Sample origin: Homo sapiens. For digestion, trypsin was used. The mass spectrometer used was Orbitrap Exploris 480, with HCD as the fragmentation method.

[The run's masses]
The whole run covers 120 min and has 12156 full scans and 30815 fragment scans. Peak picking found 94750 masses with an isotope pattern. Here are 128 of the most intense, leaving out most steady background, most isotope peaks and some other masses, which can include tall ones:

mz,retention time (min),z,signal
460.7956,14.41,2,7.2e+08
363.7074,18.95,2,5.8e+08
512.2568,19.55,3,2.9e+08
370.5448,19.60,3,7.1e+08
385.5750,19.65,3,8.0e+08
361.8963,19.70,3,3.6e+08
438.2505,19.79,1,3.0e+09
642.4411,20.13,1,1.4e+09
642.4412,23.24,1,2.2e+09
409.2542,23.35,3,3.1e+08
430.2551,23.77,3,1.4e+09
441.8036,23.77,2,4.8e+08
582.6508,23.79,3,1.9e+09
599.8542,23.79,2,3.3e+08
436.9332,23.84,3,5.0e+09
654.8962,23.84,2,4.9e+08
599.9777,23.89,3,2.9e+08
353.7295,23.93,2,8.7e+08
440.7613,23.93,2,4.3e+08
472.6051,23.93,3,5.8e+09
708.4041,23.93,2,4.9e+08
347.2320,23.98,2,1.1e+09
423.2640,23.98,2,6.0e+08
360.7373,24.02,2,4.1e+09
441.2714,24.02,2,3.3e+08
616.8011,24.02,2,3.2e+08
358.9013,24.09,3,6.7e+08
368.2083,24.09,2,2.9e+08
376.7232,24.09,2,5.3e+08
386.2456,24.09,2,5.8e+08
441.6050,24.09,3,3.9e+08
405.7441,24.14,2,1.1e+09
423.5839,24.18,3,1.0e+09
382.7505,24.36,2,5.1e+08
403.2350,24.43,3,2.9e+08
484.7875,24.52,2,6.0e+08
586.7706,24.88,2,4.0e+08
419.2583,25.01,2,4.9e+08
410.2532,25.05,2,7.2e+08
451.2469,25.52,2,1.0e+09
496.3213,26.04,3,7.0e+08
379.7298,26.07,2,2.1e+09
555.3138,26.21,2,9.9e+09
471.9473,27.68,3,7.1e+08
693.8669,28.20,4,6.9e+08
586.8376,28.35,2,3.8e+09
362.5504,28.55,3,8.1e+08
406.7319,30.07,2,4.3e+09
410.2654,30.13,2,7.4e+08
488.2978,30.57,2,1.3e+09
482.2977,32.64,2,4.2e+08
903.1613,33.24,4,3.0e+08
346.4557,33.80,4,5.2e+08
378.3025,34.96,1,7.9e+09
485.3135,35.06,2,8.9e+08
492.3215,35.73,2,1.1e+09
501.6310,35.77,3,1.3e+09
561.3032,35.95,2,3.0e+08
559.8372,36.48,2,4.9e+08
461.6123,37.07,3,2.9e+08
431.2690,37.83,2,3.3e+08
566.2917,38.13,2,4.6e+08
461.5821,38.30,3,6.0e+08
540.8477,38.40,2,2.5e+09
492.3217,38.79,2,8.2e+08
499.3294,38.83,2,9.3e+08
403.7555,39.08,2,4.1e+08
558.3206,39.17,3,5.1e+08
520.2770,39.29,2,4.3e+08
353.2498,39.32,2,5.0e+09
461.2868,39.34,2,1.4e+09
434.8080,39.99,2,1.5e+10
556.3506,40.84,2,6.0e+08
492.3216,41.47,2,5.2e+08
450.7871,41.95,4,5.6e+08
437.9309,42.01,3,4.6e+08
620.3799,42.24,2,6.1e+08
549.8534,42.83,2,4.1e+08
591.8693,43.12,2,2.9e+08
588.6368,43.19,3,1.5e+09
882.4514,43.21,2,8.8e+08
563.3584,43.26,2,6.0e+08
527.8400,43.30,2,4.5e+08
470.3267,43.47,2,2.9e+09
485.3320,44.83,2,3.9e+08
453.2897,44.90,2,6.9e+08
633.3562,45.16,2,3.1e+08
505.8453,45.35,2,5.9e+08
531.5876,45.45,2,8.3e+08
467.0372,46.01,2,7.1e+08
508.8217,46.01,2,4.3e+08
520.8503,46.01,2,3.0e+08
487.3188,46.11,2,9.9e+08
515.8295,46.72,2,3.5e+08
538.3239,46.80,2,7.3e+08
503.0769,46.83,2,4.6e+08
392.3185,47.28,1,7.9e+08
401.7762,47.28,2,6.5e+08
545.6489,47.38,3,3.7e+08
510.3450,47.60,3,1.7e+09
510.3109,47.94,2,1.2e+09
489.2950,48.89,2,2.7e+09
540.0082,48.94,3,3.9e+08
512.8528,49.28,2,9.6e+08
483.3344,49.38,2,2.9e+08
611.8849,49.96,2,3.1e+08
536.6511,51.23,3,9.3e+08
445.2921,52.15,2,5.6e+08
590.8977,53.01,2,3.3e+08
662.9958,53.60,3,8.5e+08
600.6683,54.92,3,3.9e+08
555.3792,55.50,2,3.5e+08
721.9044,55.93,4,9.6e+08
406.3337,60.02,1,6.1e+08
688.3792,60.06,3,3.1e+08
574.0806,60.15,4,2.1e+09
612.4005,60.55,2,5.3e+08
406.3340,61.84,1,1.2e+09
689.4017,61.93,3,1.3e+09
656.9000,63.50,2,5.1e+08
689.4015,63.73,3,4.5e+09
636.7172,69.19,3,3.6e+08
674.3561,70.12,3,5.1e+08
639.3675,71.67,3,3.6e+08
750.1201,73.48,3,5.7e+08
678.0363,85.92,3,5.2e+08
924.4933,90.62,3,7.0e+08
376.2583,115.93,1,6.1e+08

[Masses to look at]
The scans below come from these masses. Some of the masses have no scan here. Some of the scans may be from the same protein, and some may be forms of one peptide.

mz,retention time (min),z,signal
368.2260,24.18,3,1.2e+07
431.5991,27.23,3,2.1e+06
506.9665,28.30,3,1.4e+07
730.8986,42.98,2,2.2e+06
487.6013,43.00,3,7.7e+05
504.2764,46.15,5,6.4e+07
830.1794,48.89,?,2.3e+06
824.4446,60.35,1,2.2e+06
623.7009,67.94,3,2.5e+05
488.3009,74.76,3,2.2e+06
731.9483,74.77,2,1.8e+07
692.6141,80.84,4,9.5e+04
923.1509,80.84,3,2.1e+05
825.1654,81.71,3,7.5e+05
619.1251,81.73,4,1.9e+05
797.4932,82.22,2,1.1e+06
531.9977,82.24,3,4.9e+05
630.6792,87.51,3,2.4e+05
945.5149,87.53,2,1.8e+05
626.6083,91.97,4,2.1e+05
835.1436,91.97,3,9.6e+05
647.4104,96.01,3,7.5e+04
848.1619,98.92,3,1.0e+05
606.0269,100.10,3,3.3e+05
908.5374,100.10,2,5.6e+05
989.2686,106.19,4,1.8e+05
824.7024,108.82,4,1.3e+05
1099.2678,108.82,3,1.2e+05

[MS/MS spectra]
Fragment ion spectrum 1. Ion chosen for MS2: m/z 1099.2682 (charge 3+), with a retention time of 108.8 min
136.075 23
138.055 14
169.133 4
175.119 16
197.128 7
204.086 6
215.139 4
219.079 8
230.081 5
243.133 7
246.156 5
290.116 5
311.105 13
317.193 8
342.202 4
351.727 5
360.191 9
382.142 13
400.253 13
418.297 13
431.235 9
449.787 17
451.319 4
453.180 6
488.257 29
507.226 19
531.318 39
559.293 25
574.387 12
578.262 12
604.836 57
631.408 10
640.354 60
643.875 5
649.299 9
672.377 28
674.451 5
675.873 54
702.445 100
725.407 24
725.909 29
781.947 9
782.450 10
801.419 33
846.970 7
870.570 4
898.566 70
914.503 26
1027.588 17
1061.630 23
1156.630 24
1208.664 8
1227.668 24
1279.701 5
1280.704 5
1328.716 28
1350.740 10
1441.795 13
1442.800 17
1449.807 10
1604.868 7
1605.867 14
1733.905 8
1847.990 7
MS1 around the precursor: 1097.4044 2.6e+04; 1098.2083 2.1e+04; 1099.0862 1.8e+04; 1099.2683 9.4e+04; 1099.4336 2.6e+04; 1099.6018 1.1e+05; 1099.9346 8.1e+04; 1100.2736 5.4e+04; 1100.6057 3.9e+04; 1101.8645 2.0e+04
Candidate: (tmtpro)-IGVGAPVYM(ox)AAVLEYLTAEILELAGNAAR (prob. 99%)
Fragment matches:
136.075 23 Y immonium
138.055 14 n/a
169.133 4 PV-CO internal
175.119 16 y1
197.128 7 PV internal
204.086 6 n/a
215.139 4 LT internal
219.079 8 M(ox)A internal
230.081 5 n/a
243.133 7 LE internal
246.156 5 y2
290.116 5 M(ox)AA internal
311.105 13 YM(ox) internal
317.193 8 y3
342.202 4 VLE internal
351.727 5 n/a
360.191 9 PVY internal
382.142 13 YM(ox)A internal
400.253 13 n/a
418.297 13 b1
431.235 9 y4
449.787 17 n/a
451.319 4 n/a
453.180 6 YM(ox)AA internal
488.257 29 y5
507.226 19 PVYM(ox) internal
531.318 39 n/a
559.293 25 y6
574.387 12 b3
578.262 12 PVYM(ox)A internal
604.836 57 n/a
631.408 10 b4
640.354 60 n/a
643.875 5 n/a
649.299 9 PVYM(ox)AA internal
672.377 28 y7
674.451 5 a5
675.873 54 n/a
702.445 100 b5
725.407 24 n/a
725.909 29 n/a
781.947 9 n/a
782.450 10 n/a
801.419 33 y8
846.970 7 n/a
870.570 4 a7
898.566 70 b7
914.503 26 y9
1027.588 17 y10
1061.630 23 b8
1156.630 24 y11
1208.664 8 b9
1227.668 24 y12
1279.701 5 b10
1280.704 5 b10 iso1
1328.716 28 y13
1350.740 10 b11
1441.795 13 y14
1442.800 17 y14 iso1
1449.807 10 b12
1604.868 7 y15
1605.867 14 n/a
1733.905 8 y16
1847.990 7 n/a

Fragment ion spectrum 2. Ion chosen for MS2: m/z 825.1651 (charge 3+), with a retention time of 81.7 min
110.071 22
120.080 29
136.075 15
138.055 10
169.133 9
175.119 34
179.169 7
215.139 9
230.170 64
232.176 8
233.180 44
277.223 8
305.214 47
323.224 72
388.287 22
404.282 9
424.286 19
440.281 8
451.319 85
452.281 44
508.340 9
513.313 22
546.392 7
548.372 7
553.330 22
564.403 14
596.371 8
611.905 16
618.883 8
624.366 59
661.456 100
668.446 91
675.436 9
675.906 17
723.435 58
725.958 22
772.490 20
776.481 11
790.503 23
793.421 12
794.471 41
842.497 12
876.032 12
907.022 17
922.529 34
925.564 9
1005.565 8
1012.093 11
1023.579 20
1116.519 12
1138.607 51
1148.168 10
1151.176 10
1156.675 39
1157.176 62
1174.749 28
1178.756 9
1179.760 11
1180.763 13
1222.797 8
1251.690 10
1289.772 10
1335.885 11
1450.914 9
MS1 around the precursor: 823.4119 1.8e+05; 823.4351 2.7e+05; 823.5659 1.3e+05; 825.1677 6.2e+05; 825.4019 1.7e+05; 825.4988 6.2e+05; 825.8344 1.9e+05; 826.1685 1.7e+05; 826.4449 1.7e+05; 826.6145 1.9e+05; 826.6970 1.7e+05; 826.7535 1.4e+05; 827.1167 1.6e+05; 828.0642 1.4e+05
Candidate: (tmtpro)-FTAVAQTDLK(tmtpro)EPLK(tmtpro) (prob. 99%)
Fragment matches:
110.071 22 n/a
120.080 29 F immonium
136.075 15 n/a
138.055 10 n/a
169.133 9 n/a
175.119 34 n/a
179.169 7 n/a
215.139 9 n/a
230.170 64 n/a
232.176 8 n/a
233.180 44 n/a
277.223 8 n/a
305.214 47 tag ion
323.224 72 n/a
388.287 22 n/a
404.282 9 n/a
424.286 19 a1
440.281 8 n/a
451.319 85 y1
452.281 44 b1
508.340 9 n/a
513.313 22 n/a
546.392 7 y2-H2O
548.372 7 n/a
553.330 22 b2
564.403 14 y2
596.371 8 a3
611.905 16 y5++
618.883 8 n/a
624.366 59 b3
661.456 100 y3
668.446 91 y6++
675.436 9 LK(tmtpro)E internal
675.906 17 n/a
723.435 58 b4
725.958 22 y7++
772.490 20 y4-H2O
776.481 11 y8++
790.503 23 y4
793.421 12 n/a
794.471 41 b5
842.497 12 b10++
876.032 12 y10++
907.022 17 b11++
922.529 34 b6
925.564 9 y11++
1005.565 8 b7-H2O
1012.093 11 b13++
1023.579 20 b7
1116.519 12 n/a
1138.607 51 b8
1148.168 10 n/a
1151.176 10 n/a
1156.675 39 n/a
1157.176 62 n/a
1174.749 28 n/a
1178.756 9 n/a
1179.760 11 n/a
1180.763 13 n/a
1222.797 8 y5
1251.690 10 b9
1289.772 10 n/a
1335.885 11 y6
1450.914 9 y7

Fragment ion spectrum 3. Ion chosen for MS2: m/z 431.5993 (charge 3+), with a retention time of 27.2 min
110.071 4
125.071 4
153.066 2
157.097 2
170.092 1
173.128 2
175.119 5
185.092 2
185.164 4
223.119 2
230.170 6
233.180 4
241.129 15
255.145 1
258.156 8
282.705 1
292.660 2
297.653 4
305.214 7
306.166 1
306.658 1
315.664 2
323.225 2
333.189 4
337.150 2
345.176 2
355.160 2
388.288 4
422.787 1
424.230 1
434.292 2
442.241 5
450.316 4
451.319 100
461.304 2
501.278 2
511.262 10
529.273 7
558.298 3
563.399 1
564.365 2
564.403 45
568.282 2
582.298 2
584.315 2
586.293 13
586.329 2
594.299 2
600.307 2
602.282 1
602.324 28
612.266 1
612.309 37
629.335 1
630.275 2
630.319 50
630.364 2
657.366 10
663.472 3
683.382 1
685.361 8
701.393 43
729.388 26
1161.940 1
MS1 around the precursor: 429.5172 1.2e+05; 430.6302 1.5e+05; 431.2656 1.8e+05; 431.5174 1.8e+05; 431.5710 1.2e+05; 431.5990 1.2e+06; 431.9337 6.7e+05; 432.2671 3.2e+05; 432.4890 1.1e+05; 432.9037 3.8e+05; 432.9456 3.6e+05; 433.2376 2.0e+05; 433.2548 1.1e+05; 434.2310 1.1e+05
Candidate: TRPSSTVIK(tmtpro) (prob. 99%)
Fragment matches:
110.071 4 n/a
125.071 4 n/a
153.066 2 n/a
157.097 2 PS-CO internal
170.092 1 n/a
173.128 2 n/a
175.119 5 n/a
185.092 2 PS internal
185.164 4 n/a
223.119 2 n/a
230.170 6 n/a
233.180 4 n/a
241.129 15 b2-NH3
255.145 1 n/a
258.156 8 b2
282.705 1 y2++
292.660 2 n/a
297.653 4 n/a
305.214 7 tag ion
306.166 1 n/a
306.658 1 b6-H2O++
315.664 2 b6++
323.225 2 n/a
333.189 4 n/a
337.150 2 n/a
345.176 2 n/a
355.160 2 n/a
388.288 4 n/a
422.787 1 n/a
424.230 1 b4-H2O
434.292 2 y1-NH3
442.241 5 b4
450.316 4 n/a
451.319 100 y1
461.304 2 n/a
501.278 2 a5
511.262 10 b5-H2O
529.273 7 b5
558.298 3 n/a
563.399 1 n/a
564.365 2 n/a
564.403 45 y2
568.282 2 n/a
582.298 2 n/a
584.315 2 n/a
586.293 13 n/a
586.329 2 n/a
594.299 2 n/a
600.307 2 n/a
602.282 1 n/a
602.324 28 a6
612.266 1 n/a
612.309 37 b6-H2O
629.335 1 n/a
630.275 2 n/a
630.319 50 b6
630.364 2 n/a
657.366 10 n/a
663.472 3 y3
683.382 1 n/a
685.361 8 n/a
701.393 43 a7
729.388 26 b7
1161.940 1 n/a

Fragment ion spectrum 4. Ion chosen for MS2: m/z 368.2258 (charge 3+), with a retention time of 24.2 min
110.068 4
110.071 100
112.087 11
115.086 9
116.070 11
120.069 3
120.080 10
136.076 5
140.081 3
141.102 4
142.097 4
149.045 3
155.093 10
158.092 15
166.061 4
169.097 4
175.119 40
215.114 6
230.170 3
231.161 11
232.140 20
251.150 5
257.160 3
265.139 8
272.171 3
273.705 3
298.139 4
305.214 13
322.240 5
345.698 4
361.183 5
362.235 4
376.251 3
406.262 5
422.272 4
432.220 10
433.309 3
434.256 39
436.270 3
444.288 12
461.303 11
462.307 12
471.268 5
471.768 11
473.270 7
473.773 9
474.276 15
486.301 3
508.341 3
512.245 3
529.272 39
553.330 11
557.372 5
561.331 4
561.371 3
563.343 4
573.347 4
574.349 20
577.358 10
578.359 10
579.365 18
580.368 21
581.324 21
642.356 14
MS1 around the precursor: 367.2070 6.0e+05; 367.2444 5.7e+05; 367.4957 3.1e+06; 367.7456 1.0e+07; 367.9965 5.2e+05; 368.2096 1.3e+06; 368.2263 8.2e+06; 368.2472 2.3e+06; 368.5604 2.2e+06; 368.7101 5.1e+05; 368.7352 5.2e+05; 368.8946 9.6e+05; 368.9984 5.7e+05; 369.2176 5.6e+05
Candidate: (tmtpro)-RIPAEGR (prob. 99%)
Fragment matches:
110.068 4 n/a
110.071 100 n/a
112.087 11 R-NH3 immonium
115.086 9 n/a
116.070 11 n/a
120.069 3 n/a
120.080 10 n/a
136.076 5 n/a
140.081 3 n/a
141.102 4 n/a
142.097 4 n/a
149.045 3 n/a
155.093 10 n/a
158.092 15 y1-NH3
166.061 4 n/a
169.097 4 n/a
175.119 40 y1
215.114 6 y2-NH3
230.170 3 n/a
231.161 11 b1++
232.140 20 y2
251.150 5 n/a
257.160 3 n/a
265.139 8 y5++
272.171 3 n/a
273.705 3 n/a
298.139 4 PAE internal
305.214 13 tag ion
322.240 5 n/a
345.698 4 n/a
361.183 5 y3
362.235 4 n/a
376.251 3 n/a
406.262 5 n/a
422.272 4 n/a
432.220 10 y4
433.309 3 n/a
434.256 39 n/a
436.270 3 b5++
444.288 12 n/a
461.303 11 n/a
462.307 12 n/a
471.268 5 n/a
471.768 11 n/a
473.270 7 n/a
473.773 9 n/a
474.276 15 n/a
486.301 3 n/a
508.341 3 n/a
512.245 3 y5-NH3
529.272 39 y5
553.330 11 n/a
557.372 5 b2-NH3
561.331 4 n/a
561.371 3 n/a
563.343 4 n/a
573.347 4 n/a
574.349 20 n/a
577.358 10 n/a
578.359 10 n/a
579.365 18 n/a
580.368 21 n/a
581.324 21 n/a
642.356 14 y6

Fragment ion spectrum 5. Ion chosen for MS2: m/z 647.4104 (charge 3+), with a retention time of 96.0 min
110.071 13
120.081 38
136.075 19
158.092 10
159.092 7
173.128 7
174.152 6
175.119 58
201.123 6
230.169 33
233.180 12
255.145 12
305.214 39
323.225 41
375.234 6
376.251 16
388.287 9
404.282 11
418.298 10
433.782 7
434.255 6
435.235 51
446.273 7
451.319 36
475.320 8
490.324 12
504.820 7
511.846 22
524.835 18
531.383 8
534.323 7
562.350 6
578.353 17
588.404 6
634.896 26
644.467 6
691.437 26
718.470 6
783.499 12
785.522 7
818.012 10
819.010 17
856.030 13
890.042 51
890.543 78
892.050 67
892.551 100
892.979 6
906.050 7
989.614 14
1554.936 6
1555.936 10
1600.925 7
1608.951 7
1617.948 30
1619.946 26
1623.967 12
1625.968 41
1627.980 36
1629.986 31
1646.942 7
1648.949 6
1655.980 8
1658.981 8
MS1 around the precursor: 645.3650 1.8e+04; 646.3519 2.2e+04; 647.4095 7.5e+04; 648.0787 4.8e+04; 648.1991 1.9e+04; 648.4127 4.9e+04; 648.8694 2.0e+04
Candidate: (tmtpro)-AE(me)K(tmtpro)GFLLLASLR (prob. 90%)
Fragment matches:
110.071 13 n/a
120.081 38 F immonium
136.075 19 n/a
158.092 10 y1-NH3
159.092 7 n/a
173.128 7 n/a
174.152 6 n/a
175.119 58 y1
201.123 6 n/a
230.169 33 n/a
233.180 12 n/a
255.145 12 n/a
305.214 39 tag ion
323.225 41 n/a
375.234 6 y3
376.251 16 b1
388.287 9 n/a
404.282 11 n/a
418.298 10 n/a
433.782 7 n/a
434.255 6 n/a
435.235 51 n/a
446.273 7 y4
451.319 36 n/a
475.320 8 n/a
490.324 12 n/a
504.820 7 b4++
511.846 22 n/a
524.835 18 n/a
531.383 8 n/a
534.323 7 n/a
562.350 6 n/a
578.353 17 b5++
588.404 6 n/a
634.896 26 b6++
644.467 6 n/a
691.437 26 b7++
718.470 6 n/a
783.499 12 b9++
785.522 7 y7
818.012 10 b10-H2O++
819.010 17 n/a
856.030 13 n/a
890.042 51 n/a
890.543 78 n/a
892.050 67 n/a
892.551 100 n/a
892.979 6 n/a
906.050 7 n/a
989.614 14 y9
1554.936 6 n/a
1555.936 10 n/a
1600.925 7 n/a
1608.951 7 n/a
1617.948 30 n/a
1619.946 26 n/a
1623.967 12 n/a
1625.968 41 n/a
1627.980 36 n/a
1629.986 31 n/a
1646.942 7 n/a
1648.949 6 n/a
1655.980 8 n/a
1658.981 8 n/a

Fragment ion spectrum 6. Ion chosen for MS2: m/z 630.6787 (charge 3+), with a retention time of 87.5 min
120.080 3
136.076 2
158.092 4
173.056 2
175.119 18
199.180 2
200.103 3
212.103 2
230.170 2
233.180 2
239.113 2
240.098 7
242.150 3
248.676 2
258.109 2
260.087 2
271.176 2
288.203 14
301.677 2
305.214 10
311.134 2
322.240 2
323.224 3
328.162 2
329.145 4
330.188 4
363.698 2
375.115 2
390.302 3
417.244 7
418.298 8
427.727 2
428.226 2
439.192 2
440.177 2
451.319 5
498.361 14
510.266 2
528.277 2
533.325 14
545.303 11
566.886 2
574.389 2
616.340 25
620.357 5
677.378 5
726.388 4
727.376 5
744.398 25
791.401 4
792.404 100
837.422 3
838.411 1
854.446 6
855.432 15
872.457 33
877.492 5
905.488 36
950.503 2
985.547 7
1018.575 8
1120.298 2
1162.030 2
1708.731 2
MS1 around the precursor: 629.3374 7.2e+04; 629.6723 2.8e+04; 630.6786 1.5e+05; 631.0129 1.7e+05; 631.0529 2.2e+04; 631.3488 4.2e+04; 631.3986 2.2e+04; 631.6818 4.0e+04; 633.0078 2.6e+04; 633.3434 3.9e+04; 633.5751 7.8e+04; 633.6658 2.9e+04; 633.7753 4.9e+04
Candidate: (tmtpro)-LDSGDLLQQAQEIR (prob. 99%)
Fragment matches:
120.080 3 n/a
136.076 2 n/a
158.092 4 y1-NH3
173.056 2 GD internal
175.119 18 y1
199.180 2 n/a
200.103 3 QA internal
212.103 2 n/a
230.170 2 n/a
233.180 2 n/a
239.113 2 n/a
240.098 7 QE-H2O internal
242.150 3 LQ internal
248.676 2 n/a
258.109 2 QE internal
260.087 2 DSG internal
271.176 2 y2-NH3
288.203 14 y2
301.677 2 n/a
305.214 10 tag ion
311.134 2 AQE-H2O internal
322.240 2 n/a
323.224 3 n/a
328.162 2 QQA internal
329.145 4 AQE internal
330.188 4 n/a
363.698 2 y6-H2O++
375.115 2 DSGD internal
390.302 3 a1
417.244 7 y3
418.298 8 b1
427.727 2 y7-H2O++
428.226 2 n/a
439.192 2 n/a
440.177 2 n/a
451.319 5 n/a
498.361 14 n/a
510.266 2 n/a
528.277 2 y4-NH3
533.325 14 b2
545.303 11 y4
566.886 2 n/a
574.389 2 n/a
616.340 25 y5
620.357 5 b3
677.378 5 b4
726.388 4 y6-H2O
727.376 5 y6-NH3
744.398 25 y6
791.401 4 n/a
792.404 100 b5
837.422 3 n/a
838.411 1 n/a
854.446 6 y7-H2O
855.432 15 y7-NH3
872.457 33 y7
877.492 5 a6
905.488 36 b6
950.503 2 n/a
985.547 7 y8
1018.575 8 b7
1120.298 2 n/a
1162.030 2 n/a
1708.731 2 n/a

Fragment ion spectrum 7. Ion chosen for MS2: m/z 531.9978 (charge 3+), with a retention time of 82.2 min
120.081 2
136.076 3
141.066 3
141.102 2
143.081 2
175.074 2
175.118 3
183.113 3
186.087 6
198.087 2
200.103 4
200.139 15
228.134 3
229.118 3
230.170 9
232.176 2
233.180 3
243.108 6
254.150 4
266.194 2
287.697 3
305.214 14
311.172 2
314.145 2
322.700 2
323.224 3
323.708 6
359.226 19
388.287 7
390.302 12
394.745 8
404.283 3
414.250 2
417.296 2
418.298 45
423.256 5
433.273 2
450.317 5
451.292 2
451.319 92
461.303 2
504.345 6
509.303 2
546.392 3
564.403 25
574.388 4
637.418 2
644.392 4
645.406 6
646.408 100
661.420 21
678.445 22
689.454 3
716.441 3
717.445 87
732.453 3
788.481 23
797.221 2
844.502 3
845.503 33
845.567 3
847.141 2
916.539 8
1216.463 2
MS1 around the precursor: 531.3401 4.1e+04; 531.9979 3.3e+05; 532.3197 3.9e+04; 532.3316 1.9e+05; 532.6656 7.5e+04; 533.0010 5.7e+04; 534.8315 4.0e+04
Candidate: (tmtpro)-ILDAAGANLK(tmtpro) (prob. 99%)
Fragment matches:
120.081 2 n/a
136.076 3 n/a
141.066 3 n/a
141.102 2 n/a
143.081 2 AA internal
175.074 2 n/a
175.118 3 n/a
183.113 3 n/a
186.087 6 AN internal
198.087 2 n/a
200.103 4 AAG internal
200.139 15 NL-CO internal
228.134 3 NL internal
229.118 3 LD internal
230.170 9 n/a
232.176 2 n/a
233.180 3 n/a
243.108 6 GAN internal
254.150 4 n/a
266.194 2 n/a
287.697 3 n/a
305.214 14 tag ion
311.172 2 n/a
314.145 2 AGAN internal
322.700 2 n/a
323.224 3 n/a
323.708 6 n/a
359.226 19 n/a
388.287 7 n/a
390.302 12 a1
394.745 8 n/a
404.283 3 n/a
414.250 2 n/a
417.296 2 n/a
418.298 45 b1
423.256 5 n/a
433.273 2 n/a
450.317 5 n/a
451.292 2 n/a
451.319 92 y1
461.303 2 n/a
504.345 6 n/a
509.303 2 n/a
546.392 3 y2-H2O
564.403 25 y2
574.388 4 n/a
637.418 2 n/a
644.392 4 n/a
645.406 6 n/a
646.408 100 b3
661.420 21 y3-NH3
678.445 22 y3
689.454 3 a4
716.441 3 n/a
717.445 87 b4
732.453 3 y4-NH3
788.481 23 b5
797.221 2 n/a
844.502 3 n/a
845.503 33 b6
845.567 3 n/a
847.141 2 n/a
916.539 8 b7
1216.463 2 n/a

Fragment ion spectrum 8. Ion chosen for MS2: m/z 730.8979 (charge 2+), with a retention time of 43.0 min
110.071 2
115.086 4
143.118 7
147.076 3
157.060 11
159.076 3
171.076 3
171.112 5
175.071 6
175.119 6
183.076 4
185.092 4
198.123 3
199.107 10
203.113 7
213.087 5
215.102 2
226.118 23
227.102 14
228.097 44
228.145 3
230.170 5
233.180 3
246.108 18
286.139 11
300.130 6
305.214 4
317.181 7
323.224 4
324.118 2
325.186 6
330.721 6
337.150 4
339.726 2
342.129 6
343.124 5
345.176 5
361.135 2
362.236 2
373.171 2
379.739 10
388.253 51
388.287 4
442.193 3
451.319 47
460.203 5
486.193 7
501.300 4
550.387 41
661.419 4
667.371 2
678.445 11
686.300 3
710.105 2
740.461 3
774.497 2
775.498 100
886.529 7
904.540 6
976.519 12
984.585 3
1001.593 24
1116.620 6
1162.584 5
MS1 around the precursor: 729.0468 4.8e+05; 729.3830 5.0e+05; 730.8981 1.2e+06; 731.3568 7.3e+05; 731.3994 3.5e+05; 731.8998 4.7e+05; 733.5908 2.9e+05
Candidate: SSAVDPEPQVK(tmtpro) (prob. 99%)
Fragment matches:
110.071 2 n/a
115.086 4 n/a
143.118 7 AV-CO internal
147.076 3 a2
157.060 11 b2-H2O
159.076 3 SA internal
171.076 3 n/a
171.112 5 AV internal
175.071 6 b2
175.119 6 n/a
183.076 4 n/a
185.092 4 DP-CO internal
198.123 3 PQ-CO internal
199.107 10 PE-CO internal
203.113 7 n/a
213.087 5 DP internal
215.102 2 VD internal
226.118 23 PQ internal
227.102 14 PE internal
228.097 44 b3-H2O
228.145 3 n/a
230.170 5 n/a
233.180 3 n/a
246.108 18 b3
286.139 11 AVD internal
300.130 6 n/a
305.214 4 tag ion
317.181 7 a4
323.224 4 n/a
324.118 2 DPE-H2O internal
325.186 6 PQV internal
330.721 6 n/a
337.150 4 n/a
339.726 2 n/a
342.129 6 DPE internal
343.124 5 n/a
345.176 5 b4
361.135 2 n/a
362.236 2 n/a
373.171 2 SAVD internal
379.739 10 n/a
388.253 51 n/a
388.287 4 n/a
442.193 3 b5-H2O
451.319 47 y1
460.203 5 b5
486.193 7 n/a
501.300 4 y6++
550.387 41 y2
661.419 4 y3-NH3
667.371 2 n/a
678.445 11 y3
686.300 3 b7
710.105 2 n/a
740.461 3 n/a
774.497 2 n/a
775.498 100 y4
886.529 7 y5-H2O
904.540 6 y5
976.519 12 n/a
984.585 3 n/a
1001.593 24 y6
1116.620 6 y7
1162.584 5 n/a

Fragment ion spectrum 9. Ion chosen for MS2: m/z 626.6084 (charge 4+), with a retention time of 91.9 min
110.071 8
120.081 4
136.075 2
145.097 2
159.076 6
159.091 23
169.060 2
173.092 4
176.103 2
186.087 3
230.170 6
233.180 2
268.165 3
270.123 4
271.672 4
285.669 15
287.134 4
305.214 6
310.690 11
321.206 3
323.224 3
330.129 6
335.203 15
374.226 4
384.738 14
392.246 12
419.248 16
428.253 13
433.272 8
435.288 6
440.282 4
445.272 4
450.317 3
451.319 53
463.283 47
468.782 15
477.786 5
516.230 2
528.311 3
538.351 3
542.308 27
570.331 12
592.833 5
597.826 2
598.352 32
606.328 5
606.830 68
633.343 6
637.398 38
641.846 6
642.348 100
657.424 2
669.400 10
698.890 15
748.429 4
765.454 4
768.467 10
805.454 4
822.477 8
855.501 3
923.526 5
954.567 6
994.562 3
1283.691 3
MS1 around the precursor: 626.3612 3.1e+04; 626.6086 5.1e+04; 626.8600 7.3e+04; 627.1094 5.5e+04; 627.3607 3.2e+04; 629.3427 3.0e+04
Candidate: (tmtpro)-QHVVSVEEALLATGQWK(tmtpro) (prob. 99%)
Fragment matches:
110.071 8 H immonium
120.081 4 n/a
136.075 2 n/a
145.097 2 AT-CO internal
159.076 6 TG internal
159.091 23 W immonium
169.060 2 n/a
173.092 4 AT internal
176.103 2 n/a
186.087 3 GQ internal
230.170 6 n/a
233.180 2 n/a
268.165 3 n/a
270.123 4 n/a
271.672 4 n/a
285.669 15 b2++
287.134 4 TGQ internal
305.214 6 tag ion
310.690 11 y2-NH3++
321.206 3 n/a
323.224 3 n/a
330.129 6 EEA internal
335.203 15 b3++
374.226 4 n/a
384.738 14 b4++
392.246 12 n/a
419.248 16 b5-H2O++
428.253 13 b5++
433.272 8 b1
435.288 6 n/a
440.282 4 n/a
445.272 4 n/a
450.317 3 n/a
451.319 53 y1
463.283 47 n/a
468.782 15 b6-H2O++
477.786 5 b6++
516.230 2 n/a
528.311 3 n/a
538.351 3 n/a
542.308 27 b7++
570.331 12 b2
592.833 5 n/a
597.826 2 b8-H2O++
598.352 32 n/a
606.328 5 n/a
606.830 68 b8++
633.343 6 b9-H2O++
637.398 38 y2
641.846 6 n/a
642.348 100 b9++
657.424 2 n/a
669.400 10 b3
698.890 15 b10++
748.429 4 y3-NH3
765.454 4 y3
768.467 10 b4
805.454 4 y4-NH3
822.477 8 y4
855.501 3 b5
923.526 5 y5
954.567 6 b6
994.562 3 y6
1283.691 3 b9

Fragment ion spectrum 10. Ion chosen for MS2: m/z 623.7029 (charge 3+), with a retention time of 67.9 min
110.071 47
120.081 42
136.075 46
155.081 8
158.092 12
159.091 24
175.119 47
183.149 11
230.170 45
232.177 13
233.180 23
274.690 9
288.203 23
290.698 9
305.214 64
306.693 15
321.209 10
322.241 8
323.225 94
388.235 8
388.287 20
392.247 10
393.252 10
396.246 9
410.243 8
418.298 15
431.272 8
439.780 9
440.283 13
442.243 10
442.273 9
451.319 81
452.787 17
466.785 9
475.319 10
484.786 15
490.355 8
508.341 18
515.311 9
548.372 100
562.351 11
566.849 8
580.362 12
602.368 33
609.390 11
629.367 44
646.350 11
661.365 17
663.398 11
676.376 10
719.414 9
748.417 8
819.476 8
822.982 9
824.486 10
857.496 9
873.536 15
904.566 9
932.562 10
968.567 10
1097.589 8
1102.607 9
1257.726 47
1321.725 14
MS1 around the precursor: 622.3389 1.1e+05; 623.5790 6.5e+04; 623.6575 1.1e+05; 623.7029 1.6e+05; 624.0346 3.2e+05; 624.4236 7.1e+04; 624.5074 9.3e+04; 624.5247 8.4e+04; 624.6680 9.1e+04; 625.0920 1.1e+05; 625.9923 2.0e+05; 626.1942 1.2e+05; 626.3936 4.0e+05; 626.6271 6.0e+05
Candidate: (tmtpro)-RFQM(ox)IPLDPK(tmtpro) (prob. 90%)
Fragment matches:
110.071 47 n/a
120.081 42 F immonium
136.075 46 n/a
155.081 8 n/a
158.092 12 n/a
159.091 24 n/a
175.119 47 n/a
183.149 11 n/a
230.170 45 n/a
232.177 13 n/a
233.180 23 n/a
274.690 9 y2++
288.203 23 n/a
290.698 9 n/a
305.214 64 tag ion
306.693 15 n/a
321.209 10 n/a
322.241 8 n/a
323.225 94 n/a
388.235 8 n/a
388.287 20 n/a
392.247 10 n/a
393.252 10 n/a
396.246 9 n/a
410.243 8 n/a
418.298 15 n/a
431.272 8 n/a
439.780 9 n/a
440.283 13 n/a
442.243 10 b4++
442.273 9 n/a
451.319 81 y1
452.787 17 n/a
466.785 9 n/a
475.319 10 n/a
484.786 15 n/a
490.355 8 n/a
508.341 18 n/a
515.311 9 n/a
548.372 100 y2
562.351 11 n/a
566.849 8 n/a
580.362 12 n/a
602.368 33 parent-CH4SO+++
609.390 11 n/a
629.367 44 n/a
646.350 11 n/a
661.365 17 b8++
663.398 11 y3
676.376 10 n/a
719.414 9 b3-NH3
748.417 8 n/a
819.476 8 b4-CH4SO
822.982 9 n/a
824.486 10 n/a
857.496 9 n/a
873.536 15 y5
904.566 9 n/a
932.562 10 b5-CH4SO
968.567 10 n/a
1097.589 8 n/a
1102.607 9 n/a
1257.726 47 b8-CH4SO
1321.725 14 b8

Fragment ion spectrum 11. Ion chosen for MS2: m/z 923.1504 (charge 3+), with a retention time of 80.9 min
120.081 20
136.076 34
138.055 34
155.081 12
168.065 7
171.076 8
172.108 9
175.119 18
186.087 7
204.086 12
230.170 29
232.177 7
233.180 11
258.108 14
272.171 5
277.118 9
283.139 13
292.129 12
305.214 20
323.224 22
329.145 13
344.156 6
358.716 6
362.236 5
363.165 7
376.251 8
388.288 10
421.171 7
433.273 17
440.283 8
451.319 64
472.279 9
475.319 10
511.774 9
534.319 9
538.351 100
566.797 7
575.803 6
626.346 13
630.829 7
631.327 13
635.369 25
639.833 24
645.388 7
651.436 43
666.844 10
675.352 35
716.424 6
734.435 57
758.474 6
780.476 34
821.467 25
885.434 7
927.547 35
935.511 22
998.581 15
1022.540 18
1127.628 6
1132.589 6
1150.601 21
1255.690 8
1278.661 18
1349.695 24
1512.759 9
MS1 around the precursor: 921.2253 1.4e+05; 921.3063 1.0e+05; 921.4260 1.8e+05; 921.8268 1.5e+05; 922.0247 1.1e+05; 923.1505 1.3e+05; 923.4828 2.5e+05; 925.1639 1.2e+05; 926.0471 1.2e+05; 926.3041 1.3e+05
Candidate: (tmtpro)-QTTVSNSQQAYQEAFEISK(tmtpro) (prob. 99%)
Fragment matches:
120.081 20 F immonium
136.076 34 Y immonium
138.055 34 n/a
155.081 12 n/a
168.065 7 n/a
171.076 8 n/a
172.108 9 n/a
175.119 18 n/a
186.087 7 n/a
204.086 12 n/a
230.170 29 n/a
232.177 7 n/a
233.180 11 n/a
258.108 14 QE internal
272.171 5 n/a
277.118 9 FE internal
283.139 13 n/a
292.129 12 YQ internal
305.214 20 tag ion
323.224 22 n/a
329.145 13 QEA internal
344.156 6 SQQ internal
358.716 6 n/a
362.236 5 n/a
363.165 7 QAY internal
376.251 8 n/a
388.288 10 n/a
421.171 7 YQE internal
433.273 17 b1
440.283 8 n/a
451.319 64 y1
472.279 9 n/a
475.319 10 n/a
511.774 9 n/a
534.319 9 b2
538.351 100 y2
566.797 7 n/a
575.803 6 n/a
626.346 13 n/a
630.829 7 n/a
631.327 13 n/a
635.369 25 b3
639.833 24 n/a
645.388 7 n/a
651.436 43 y3
666.844 10 n/a
675.352 35 n/a
716.424 6 b4-H2O
734.435 57 b4
758.474 6 n/a
780.476 34 y4
821.467 25 b5
885.434 7 n/a
927.547 35 y5
935.511 22 b6
998.581 15 y6
1022.540 18 b7
1127.628 6 y7
1132.589 6 b8-H2O
1150.601 21 b8
1255.690 8 y8
1278.661 18 b9
1349.695 24 b10
1512.759 9 b11

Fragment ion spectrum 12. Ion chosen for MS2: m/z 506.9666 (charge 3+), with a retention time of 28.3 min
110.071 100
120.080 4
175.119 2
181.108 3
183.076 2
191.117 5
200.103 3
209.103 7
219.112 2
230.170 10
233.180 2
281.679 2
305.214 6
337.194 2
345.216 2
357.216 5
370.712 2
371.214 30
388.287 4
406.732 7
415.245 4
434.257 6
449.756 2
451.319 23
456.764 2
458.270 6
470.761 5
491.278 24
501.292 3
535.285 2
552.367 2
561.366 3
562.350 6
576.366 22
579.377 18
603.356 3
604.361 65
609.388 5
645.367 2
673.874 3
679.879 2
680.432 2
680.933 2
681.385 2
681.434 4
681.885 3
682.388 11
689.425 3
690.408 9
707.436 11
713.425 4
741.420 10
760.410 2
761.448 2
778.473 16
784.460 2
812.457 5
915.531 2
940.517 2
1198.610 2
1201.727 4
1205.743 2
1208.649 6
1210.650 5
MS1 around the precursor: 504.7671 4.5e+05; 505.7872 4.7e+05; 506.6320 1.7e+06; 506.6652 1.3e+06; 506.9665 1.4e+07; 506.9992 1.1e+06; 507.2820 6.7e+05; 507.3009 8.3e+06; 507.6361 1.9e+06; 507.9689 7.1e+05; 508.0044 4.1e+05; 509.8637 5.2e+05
Candidate: (tmtpro)-EGIHAQQK(tmtpro) (prob. 99%)
Fragment matches:
110.071 100 H immonium
120.080 4 n/a
175.119 2 n/a
181.108 3 HA-CO internal
183.076 2 n/a
191.117 5 n/a
200.103 3 AQ internal
209.103 7 HA internal
219.112 2 n/a
230.170 10 n/a
233.180 2 n/a
281.679 2 y2-NH3++
305.214 6 tag ion
337.194 2 n/a
345.216 2 n/a
357.216 5 n/a
370.712 2 n/a
371.214 30 b4++
388.287 4 n/a
406.732 7 b5++
415.245 4 n/a
434.257 6 b1
449.756 2 y5-NH3++
451.319 23 y1
456.764 2 n/a
458.270 6 y5++
470.761 5 b6++
491.278 24 b2
501.292 3 parent-NH3+++
535.285 2 n/a
552.367 2 n/a
561.366 3 y2-H2O
562.350 6 y2-NH3
576.366 22 a3
579.377 18 y2
603.356 3 n/a
604.361 65 b3
609.388 5 n/a
645.367 2 n/a
673.874 3 n/a
679.879 2 n/a
680.432 2 n/a
680.933 2 n/a
681.385 2 n/a
681.434 4 n/a
681.885 3 n/a
682.388 11 n/a
689.425 3 y3-H2O
690.408 9 y3-NH3
707.436 11 y3
713.425 4 a4
741.420 10 b4
760.410 2 n/a
761.448 2 y4-NH3
778.473 16 y4
784.460 2 a5
812.457 5 b5
915.531 2 y5
940.517 2 b6
1198.610 2 n/a
1201.727 4 n/a
1205.743 2 n/a
1208.649 6 n/a
1210.650 5 n/a

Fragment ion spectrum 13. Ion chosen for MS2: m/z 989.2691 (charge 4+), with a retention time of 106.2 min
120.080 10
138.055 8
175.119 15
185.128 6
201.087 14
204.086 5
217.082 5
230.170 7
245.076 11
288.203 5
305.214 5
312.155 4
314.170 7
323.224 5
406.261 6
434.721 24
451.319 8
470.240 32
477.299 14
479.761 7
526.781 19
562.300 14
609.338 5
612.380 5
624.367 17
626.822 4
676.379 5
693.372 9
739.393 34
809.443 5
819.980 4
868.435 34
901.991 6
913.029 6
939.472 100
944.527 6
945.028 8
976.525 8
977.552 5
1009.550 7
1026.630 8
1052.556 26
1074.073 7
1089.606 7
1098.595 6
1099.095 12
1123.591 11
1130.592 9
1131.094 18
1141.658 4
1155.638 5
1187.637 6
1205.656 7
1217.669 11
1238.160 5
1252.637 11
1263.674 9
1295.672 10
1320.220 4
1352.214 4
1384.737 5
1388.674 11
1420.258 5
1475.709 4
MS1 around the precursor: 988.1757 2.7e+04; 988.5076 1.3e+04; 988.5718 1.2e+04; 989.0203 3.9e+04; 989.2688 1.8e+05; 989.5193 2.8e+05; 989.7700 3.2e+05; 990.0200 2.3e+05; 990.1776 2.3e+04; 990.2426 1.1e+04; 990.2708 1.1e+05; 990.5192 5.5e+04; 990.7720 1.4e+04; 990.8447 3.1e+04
Candidate: (tmtpro)-TAFDEAIAELDTLNEESYK(tmtpro)DSTLIM(ox)QLLR (prob. 99%)
Fragment matches:
120.080 10 F immonium
138.055 8 n/a
175.119 15 y1
185.128 6 AI internal
201.087 14 EA internal
204.086 5 n/a
217.082 5 DT internal
230.170 7 n/a
245.076 11 DE internal
288.203 5 y2
305.214 5 tag ion
312.155 4 n/a
314.170 7 EAI internal
323.224 5 n/a
406.261 6 b1
434.721 24 n/a
451.319 8 n/a
470.240 32 n/a
477.299 14 b2
479.761 7 n/a
526.781 19 n/a
562.300 14 n/a
609.338 5 n/a
612.380 5 y5-CH4SO
624.367 17 b3
626.822 4 n/a
676.379 5 y5
693.372 9 n/a
739.393 34 b4
809.443 5 n/a
819.980 4 n/a
868.435 34 b5
901.991 6 n/a
913.029 6 n/a
939.472 100 b6
944.527 6 y13++
945.028 8 y13++ iso1
976.525 8 n/a
977.552 5 n/a
1009.550 7 n/a
1026.630 8 y9-CH4SO
1052.556 26 b7
1074.073 7 n/a
1089.606 7 n/a
1098.595 6 y16-CH4SO++
1099.095 12 y16-CH4SO++ iso1
1123.591 11 b8
1130.592 9 y16++
1131.094 18 y16++ iso1
1141.658 4 y10-CH4SO
1155.638 5 n/a
1187.637 6 y10-H2O
1205.656 7 y10
1217.669 11 n/a
1238.160 5 n/a
1252.637 11 b9
1263.674 9 n/a
1295.672 10 n/a
1320.220 4 n/a
1352.214 4 n/a
1384.737 5 n/a
1388.674 11 n/a
1420.258 5 n/a
1475.709 4 n/a

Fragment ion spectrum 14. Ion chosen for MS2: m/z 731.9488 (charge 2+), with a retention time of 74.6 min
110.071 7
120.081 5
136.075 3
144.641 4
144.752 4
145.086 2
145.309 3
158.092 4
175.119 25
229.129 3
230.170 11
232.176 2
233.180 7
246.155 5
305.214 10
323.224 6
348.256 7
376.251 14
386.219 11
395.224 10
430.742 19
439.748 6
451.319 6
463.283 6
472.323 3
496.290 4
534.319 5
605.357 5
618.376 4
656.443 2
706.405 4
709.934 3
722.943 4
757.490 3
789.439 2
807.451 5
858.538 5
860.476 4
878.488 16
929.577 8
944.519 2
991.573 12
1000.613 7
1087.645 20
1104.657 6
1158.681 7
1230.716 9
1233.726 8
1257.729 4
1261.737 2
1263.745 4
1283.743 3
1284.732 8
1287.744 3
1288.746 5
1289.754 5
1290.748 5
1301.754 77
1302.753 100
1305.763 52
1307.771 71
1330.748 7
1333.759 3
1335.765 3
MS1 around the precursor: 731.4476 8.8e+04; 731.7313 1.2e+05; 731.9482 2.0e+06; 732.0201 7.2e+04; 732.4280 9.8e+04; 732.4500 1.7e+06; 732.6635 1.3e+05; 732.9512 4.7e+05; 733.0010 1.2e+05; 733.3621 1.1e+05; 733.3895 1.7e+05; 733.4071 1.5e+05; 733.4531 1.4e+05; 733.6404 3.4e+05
Candidate: (tmtpro)-ASAATTAILIAR (prob. 99%)
Fragment matches:
110.071 7 n/a
120.081 5 n/a
136.075 3 n/a
144.641 4 n/a
144.752 4 n/a
145.086 2 n/a
145.309 3 n/a
158.092 4 y1-NH3
175.119 25 y1
229.129 3 y2-NH3
230.170 11 n/a
232.176 2 n/a
233.180 7 n/a
246.155 5 y2
305.214 10 tag ion
323.224 6 n/a
348.256 7 a1
376.251 14 b1
386.219 11 n/a
395.224 10 n/a
430.742 19 n/a
439.748 6 n/a
451.319 6 n/a
463.283 6 b2
472.323 3 y4
496.290 4 n/a
534.319 5 b3
605.357 5 b4
618.376 4 n/a
656.443 2 y6
706.405 4 b5
709.934 3 n/a
722.943 4 parent-H2O++
757.490 3 y7
789.439 2 b6-H2O
807.451 5 b6
858.538 5 y8
860.476 4 b7-H2O
878.488 16 b7
929.577 8 y9
944.519 2 n/a
991.573 12 b8
1000.613 7 y10
1087.645 20 y11
1104.657 6 b9
1158.681 7 n/a
1230.716 9 n/a
1233.726 8 n/a
1257.729 4 n/a
1261.737 2 n/a
1263.745 4 n/a
1283.743 3 n/a
1284.732 8 n/a
1287.744 3 n/a
1288.746 5 n/a
1289.754 5 n/a
1290.748 5 n/a
1301.754 77 n/a
1302.753 100 n/a
1305.763 52 n/a
1307.771 71 n/a
1330.748 7 n/a
1333.759 3 n/a
1335.765 3 n/a

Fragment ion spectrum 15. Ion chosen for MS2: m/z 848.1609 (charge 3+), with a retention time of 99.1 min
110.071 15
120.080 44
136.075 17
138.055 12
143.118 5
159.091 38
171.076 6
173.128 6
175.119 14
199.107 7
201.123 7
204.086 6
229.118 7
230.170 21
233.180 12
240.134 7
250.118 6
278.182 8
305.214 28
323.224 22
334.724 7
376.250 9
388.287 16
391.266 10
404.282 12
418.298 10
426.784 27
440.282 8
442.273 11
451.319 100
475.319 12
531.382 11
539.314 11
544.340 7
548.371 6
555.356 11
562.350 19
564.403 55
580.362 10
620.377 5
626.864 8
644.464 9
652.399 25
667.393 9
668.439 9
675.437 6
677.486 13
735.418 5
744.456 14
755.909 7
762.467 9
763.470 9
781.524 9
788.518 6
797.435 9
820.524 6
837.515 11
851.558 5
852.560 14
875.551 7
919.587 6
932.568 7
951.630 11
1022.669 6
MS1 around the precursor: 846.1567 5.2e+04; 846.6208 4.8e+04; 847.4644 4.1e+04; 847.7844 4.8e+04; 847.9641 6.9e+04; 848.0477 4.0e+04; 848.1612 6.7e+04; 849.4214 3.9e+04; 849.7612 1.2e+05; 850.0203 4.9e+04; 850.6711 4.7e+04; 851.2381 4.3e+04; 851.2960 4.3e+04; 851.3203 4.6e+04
Candidate: (tmtpro)-HILLAVAN(deam)DEELNQLLK(tmtpro) (prob. 95%)
Fragment matches:
110.071 15 H immonium
120.080 44 n/a
136.075 17 n/a
138.055 12 n/a
143.118 5 n/a
159.091 38 n/a
171.076 6 n/a
173.128 6 n/a
175.119 14 n/a
199.107 7 n/a
201.123 7 n/a
204.086 6 n/a
229.118 7 n/a
230.170 21 n/a
233.180 12 n/a
240.134 7 n/a
250.118 6 n/a
278.182 8 b2++
305.214 28 tag ion
323.224 22 n/a
334.724 7 b3++
376.250 9 n/a
388.287 16 n/a
391.266 10 b4++
404.282 12 n/a
418.298 10 n/a
426.784 27 b5++
440.282 8 n/a
442.273 11 b1
451.319 100 y1
475.319 12 n/a
531.382 11 n/a
539.314 11 n/a
544.340 7 n/a
548.371 6 n/a
555.356 11 b2
562.350 19 n/a
564.403 55 y2
580.362 10 n/a
620.377 5 n/a
626.864 8 b9++
644.464 9 n/a
652.399 25 n/a
667.393 9 n/a
668.439 9 b3
675.437 6 n/a
677.486 13 y3
735.418 5 n/a
744.456 14 n/a
755.909 7 b11++
762.467 9 n/a
763.470 9 n/a
781.524 9 b4
788.518 6 y4-NH3
797.435 9 n/a
820.524 6 n/a
837.515 11 n/a
851.558 5 n/a
852.560 14 b5
875.551 7 n/a
919.587 6 y5
932.568 7 n/a
951.630 11 b6
1022.669 6 b7

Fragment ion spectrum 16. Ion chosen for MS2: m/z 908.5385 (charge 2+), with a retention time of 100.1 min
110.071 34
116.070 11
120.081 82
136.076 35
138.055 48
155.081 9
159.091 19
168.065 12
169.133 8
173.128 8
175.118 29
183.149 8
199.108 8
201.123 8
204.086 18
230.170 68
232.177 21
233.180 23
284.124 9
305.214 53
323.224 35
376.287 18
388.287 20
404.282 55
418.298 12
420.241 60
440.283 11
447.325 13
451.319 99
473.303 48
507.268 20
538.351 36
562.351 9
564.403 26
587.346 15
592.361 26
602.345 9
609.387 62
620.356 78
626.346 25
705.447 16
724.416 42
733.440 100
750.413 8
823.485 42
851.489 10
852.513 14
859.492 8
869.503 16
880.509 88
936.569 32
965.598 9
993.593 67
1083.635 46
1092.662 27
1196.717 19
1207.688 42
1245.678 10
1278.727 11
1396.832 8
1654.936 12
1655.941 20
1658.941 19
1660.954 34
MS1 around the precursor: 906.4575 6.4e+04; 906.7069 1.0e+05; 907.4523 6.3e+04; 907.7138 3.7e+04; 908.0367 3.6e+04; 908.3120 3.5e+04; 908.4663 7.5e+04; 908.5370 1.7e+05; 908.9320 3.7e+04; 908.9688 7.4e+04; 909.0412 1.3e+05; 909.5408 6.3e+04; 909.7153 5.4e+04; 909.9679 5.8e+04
Candidate: (tmtpro)-DSLIFLVDASK(tmtpro) (prob. 99%)
Fragment matches:
110.071 34 n/a
116.070 11 n/a
120.081 82 F immonium
136.076 35 n/a
138.055 48 n/a
155.081 9 n/a
159.091 19 n/a
168.065 12 n/a
169.133 8 n/a
173.128 8 SL-CO internal
175.118 29 n/a
183.149 8 n/a
199.108 8 n/a
201.123 8 SL internal
204.086 18 n/a
230.170 68 n/a
232.177 21 n/a
233.180 23 n/a
284.124 9 n/a
305.214 53 tag ion
323.224 35 n/a
376.287 18 n/a
388.287 20 n/a
404.282 55 n/a
418.298 12 n/a
420.241 60 b1
440.283 11 n/a
447.325 13 n/a
451.319 99 y1
473.303 48 n/a
507.268 20 b2
538.351 36 y2
562.351 9 n/a
564.403 26 n/a
587.346 15 n/a
592.361 26 a3
602.345 9 b3-H2O
609.387 62 y3
620.356 78 b3
626.346 25 n/a
705.447 16 a4
724.416 42 y4
733.440 100 b4
750.413 8 n/a
823.485 42 y5
851.489 10 n/a
852.513 14 a5
859.492 8 n/a
869.503 16 n/a
880.509 88 b5
936.569 32 y6
965.598 9 a6
993.593 67 b6
1083.635 46 y7
1092.662 27 b7
1196.717 19 y8
1207.688 42 b8
1245.678 10 n/a
1278.727 11 b9
1396.832 8 y10
1654.936 12 n/a
1655.941 20 n/a
1658.941 19 n/a
1660.954 34 n/a

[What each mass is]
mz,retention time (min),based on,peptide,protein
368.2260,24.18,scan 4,(tmtpro)-RIPAEGR,GRHPR
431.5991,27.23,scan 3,TRPSSTVIK(tmtpro),HP1BP3
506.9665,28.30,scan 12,(tmtpro)-EGIHAQQK(tmtpro),"CSN1S1 of Bos taurus, a contaminant"
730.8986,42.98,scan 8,SSAVDPEPQVK(tmtpro),HP1BP3
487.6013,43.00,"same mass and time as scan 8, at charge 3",SSAVDPEPQVK(tmtpro),HP1BP3
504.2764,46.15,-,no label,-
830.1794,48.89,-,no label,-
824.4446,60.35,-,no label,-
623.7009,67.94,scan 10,(tmtpro)-RFQM(ox)IPLDPK(tmtpro),THBS1
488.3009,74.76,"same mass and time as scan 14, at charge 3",(tmtpro)-ASAATTAILIAR,SERPINE2
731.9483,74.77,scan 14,(tmtpro)-ASAATTAILIAR,SERPINE2
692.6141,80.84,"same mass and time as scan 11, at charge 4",(tmtpro)-QTTVSNSQQAYQEAFEISK(tmtpro),YWHAB
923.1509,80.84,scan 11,(tmtpro)-QTTVSNSQQAYQEAFEISK(tmtpro),YWHAB
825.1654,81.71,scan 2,(tmtpro)-FTAVAQTDLK(tmtpro)EPLK(tmtpro),SERPINE2
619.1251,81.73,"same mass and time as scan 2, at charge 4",(tmtpro)-FTAVAQTDLK(tmtpro)EPLK(tmtpro),SERPINE2
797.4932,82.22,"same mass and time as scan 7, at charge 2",(tmtpro)-ILDAAGANLK(tmtpro),GRHPR
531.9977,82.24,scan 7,(tmtpro)-ILDAAGANLK(tmtpro),GRHPR
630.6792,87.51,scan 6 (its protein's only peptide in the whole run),(tmtpro)-LDSGDLLQQAQEIR,NAPRT (rests on one peptide)
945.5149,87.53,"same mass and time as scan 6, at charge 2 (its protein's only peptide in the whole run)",(tmtpro)-LDSGDLLQQAQEIR,NAPRT (rests on one peptide)
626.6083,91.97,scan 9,(tmtpro)-QHVVSVEEALLATGQWK(tmtpro),THBS1
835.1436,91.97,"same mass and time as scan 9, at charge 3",(tmtpro)-QHVVSVEEALLATGQWK(tmtpro),THBS1
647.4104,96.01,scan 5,(tmtpro)-AE(me)K(tmtpro)GFLLLASLR,THBS1
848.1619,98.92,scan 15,(tmtpro)-HILLAVAN(deam)DEELNQLLK(tmtpro),MACROH2A1 (or a close relative)
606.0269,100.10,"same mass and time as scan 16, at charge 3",(tmtpro)-DSLIFLVDASK(tmtpro),XRCC6
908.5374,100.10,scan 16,(tmtpro)-DSLIFLVDASK(tmtpro),XRCC6
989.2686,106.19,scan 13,(tmtpro)-TAFDEAIAELDTLNEESYK(tmtpro)DSTLIM(ox)QLLR,YWHAB
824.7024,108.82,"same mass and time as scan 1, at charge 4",(tmtpro)-IGVGAPVYM(ox)AAVLEYLTAEILELAGNAAR,MACROH2A1
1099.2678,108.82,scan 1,(tmtpro)-IGVGAPVYM(ox)AAVLEYLTAEILELAGNAAR,MACROH2A1

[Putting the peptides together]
- Scans 1 and 15: 2 peptides of Core histone macro-H2A.1 (MACROH2A1, O75367). These scans cover residues 41-69 and 80-96 of its 369 residues. 1 of the peptides could also come from a close relative.
- Scans 2 and 14: 2 peptides of Glia-derived nexin (SERPINE2, P07093). These scans cover residues 296-309 and 354-365 of its 398 residues.
- Scans 3 and 8: 2 peptides of Heterochromatin protein 1-binding protein 3 (HP1BP3, Q5SSJ5). These scans cover residues 248-258 and 509-517 of its 553 residues.
- Scans 4 and 7: 2 peptides of Glyoxylate reductase/hydroxypyruvate reductase (GRHPR, Q9UBQ7). These scans cover residues 14-20 and 67-76 of its 328 residues.
- Scans 5, 9 and 10: 3 peptides of Thrombospondin-1 (THBS1, P07996). These scans cover residues 84-95, 138-154 and 959-968 of its 1170 residues.
- Scans 11 and 13: 2 peptides of 14-3-3 protein beta/alpha (YWHAB, P31946). These scans cover residues 141-159 and 196-224 of its 246 residues.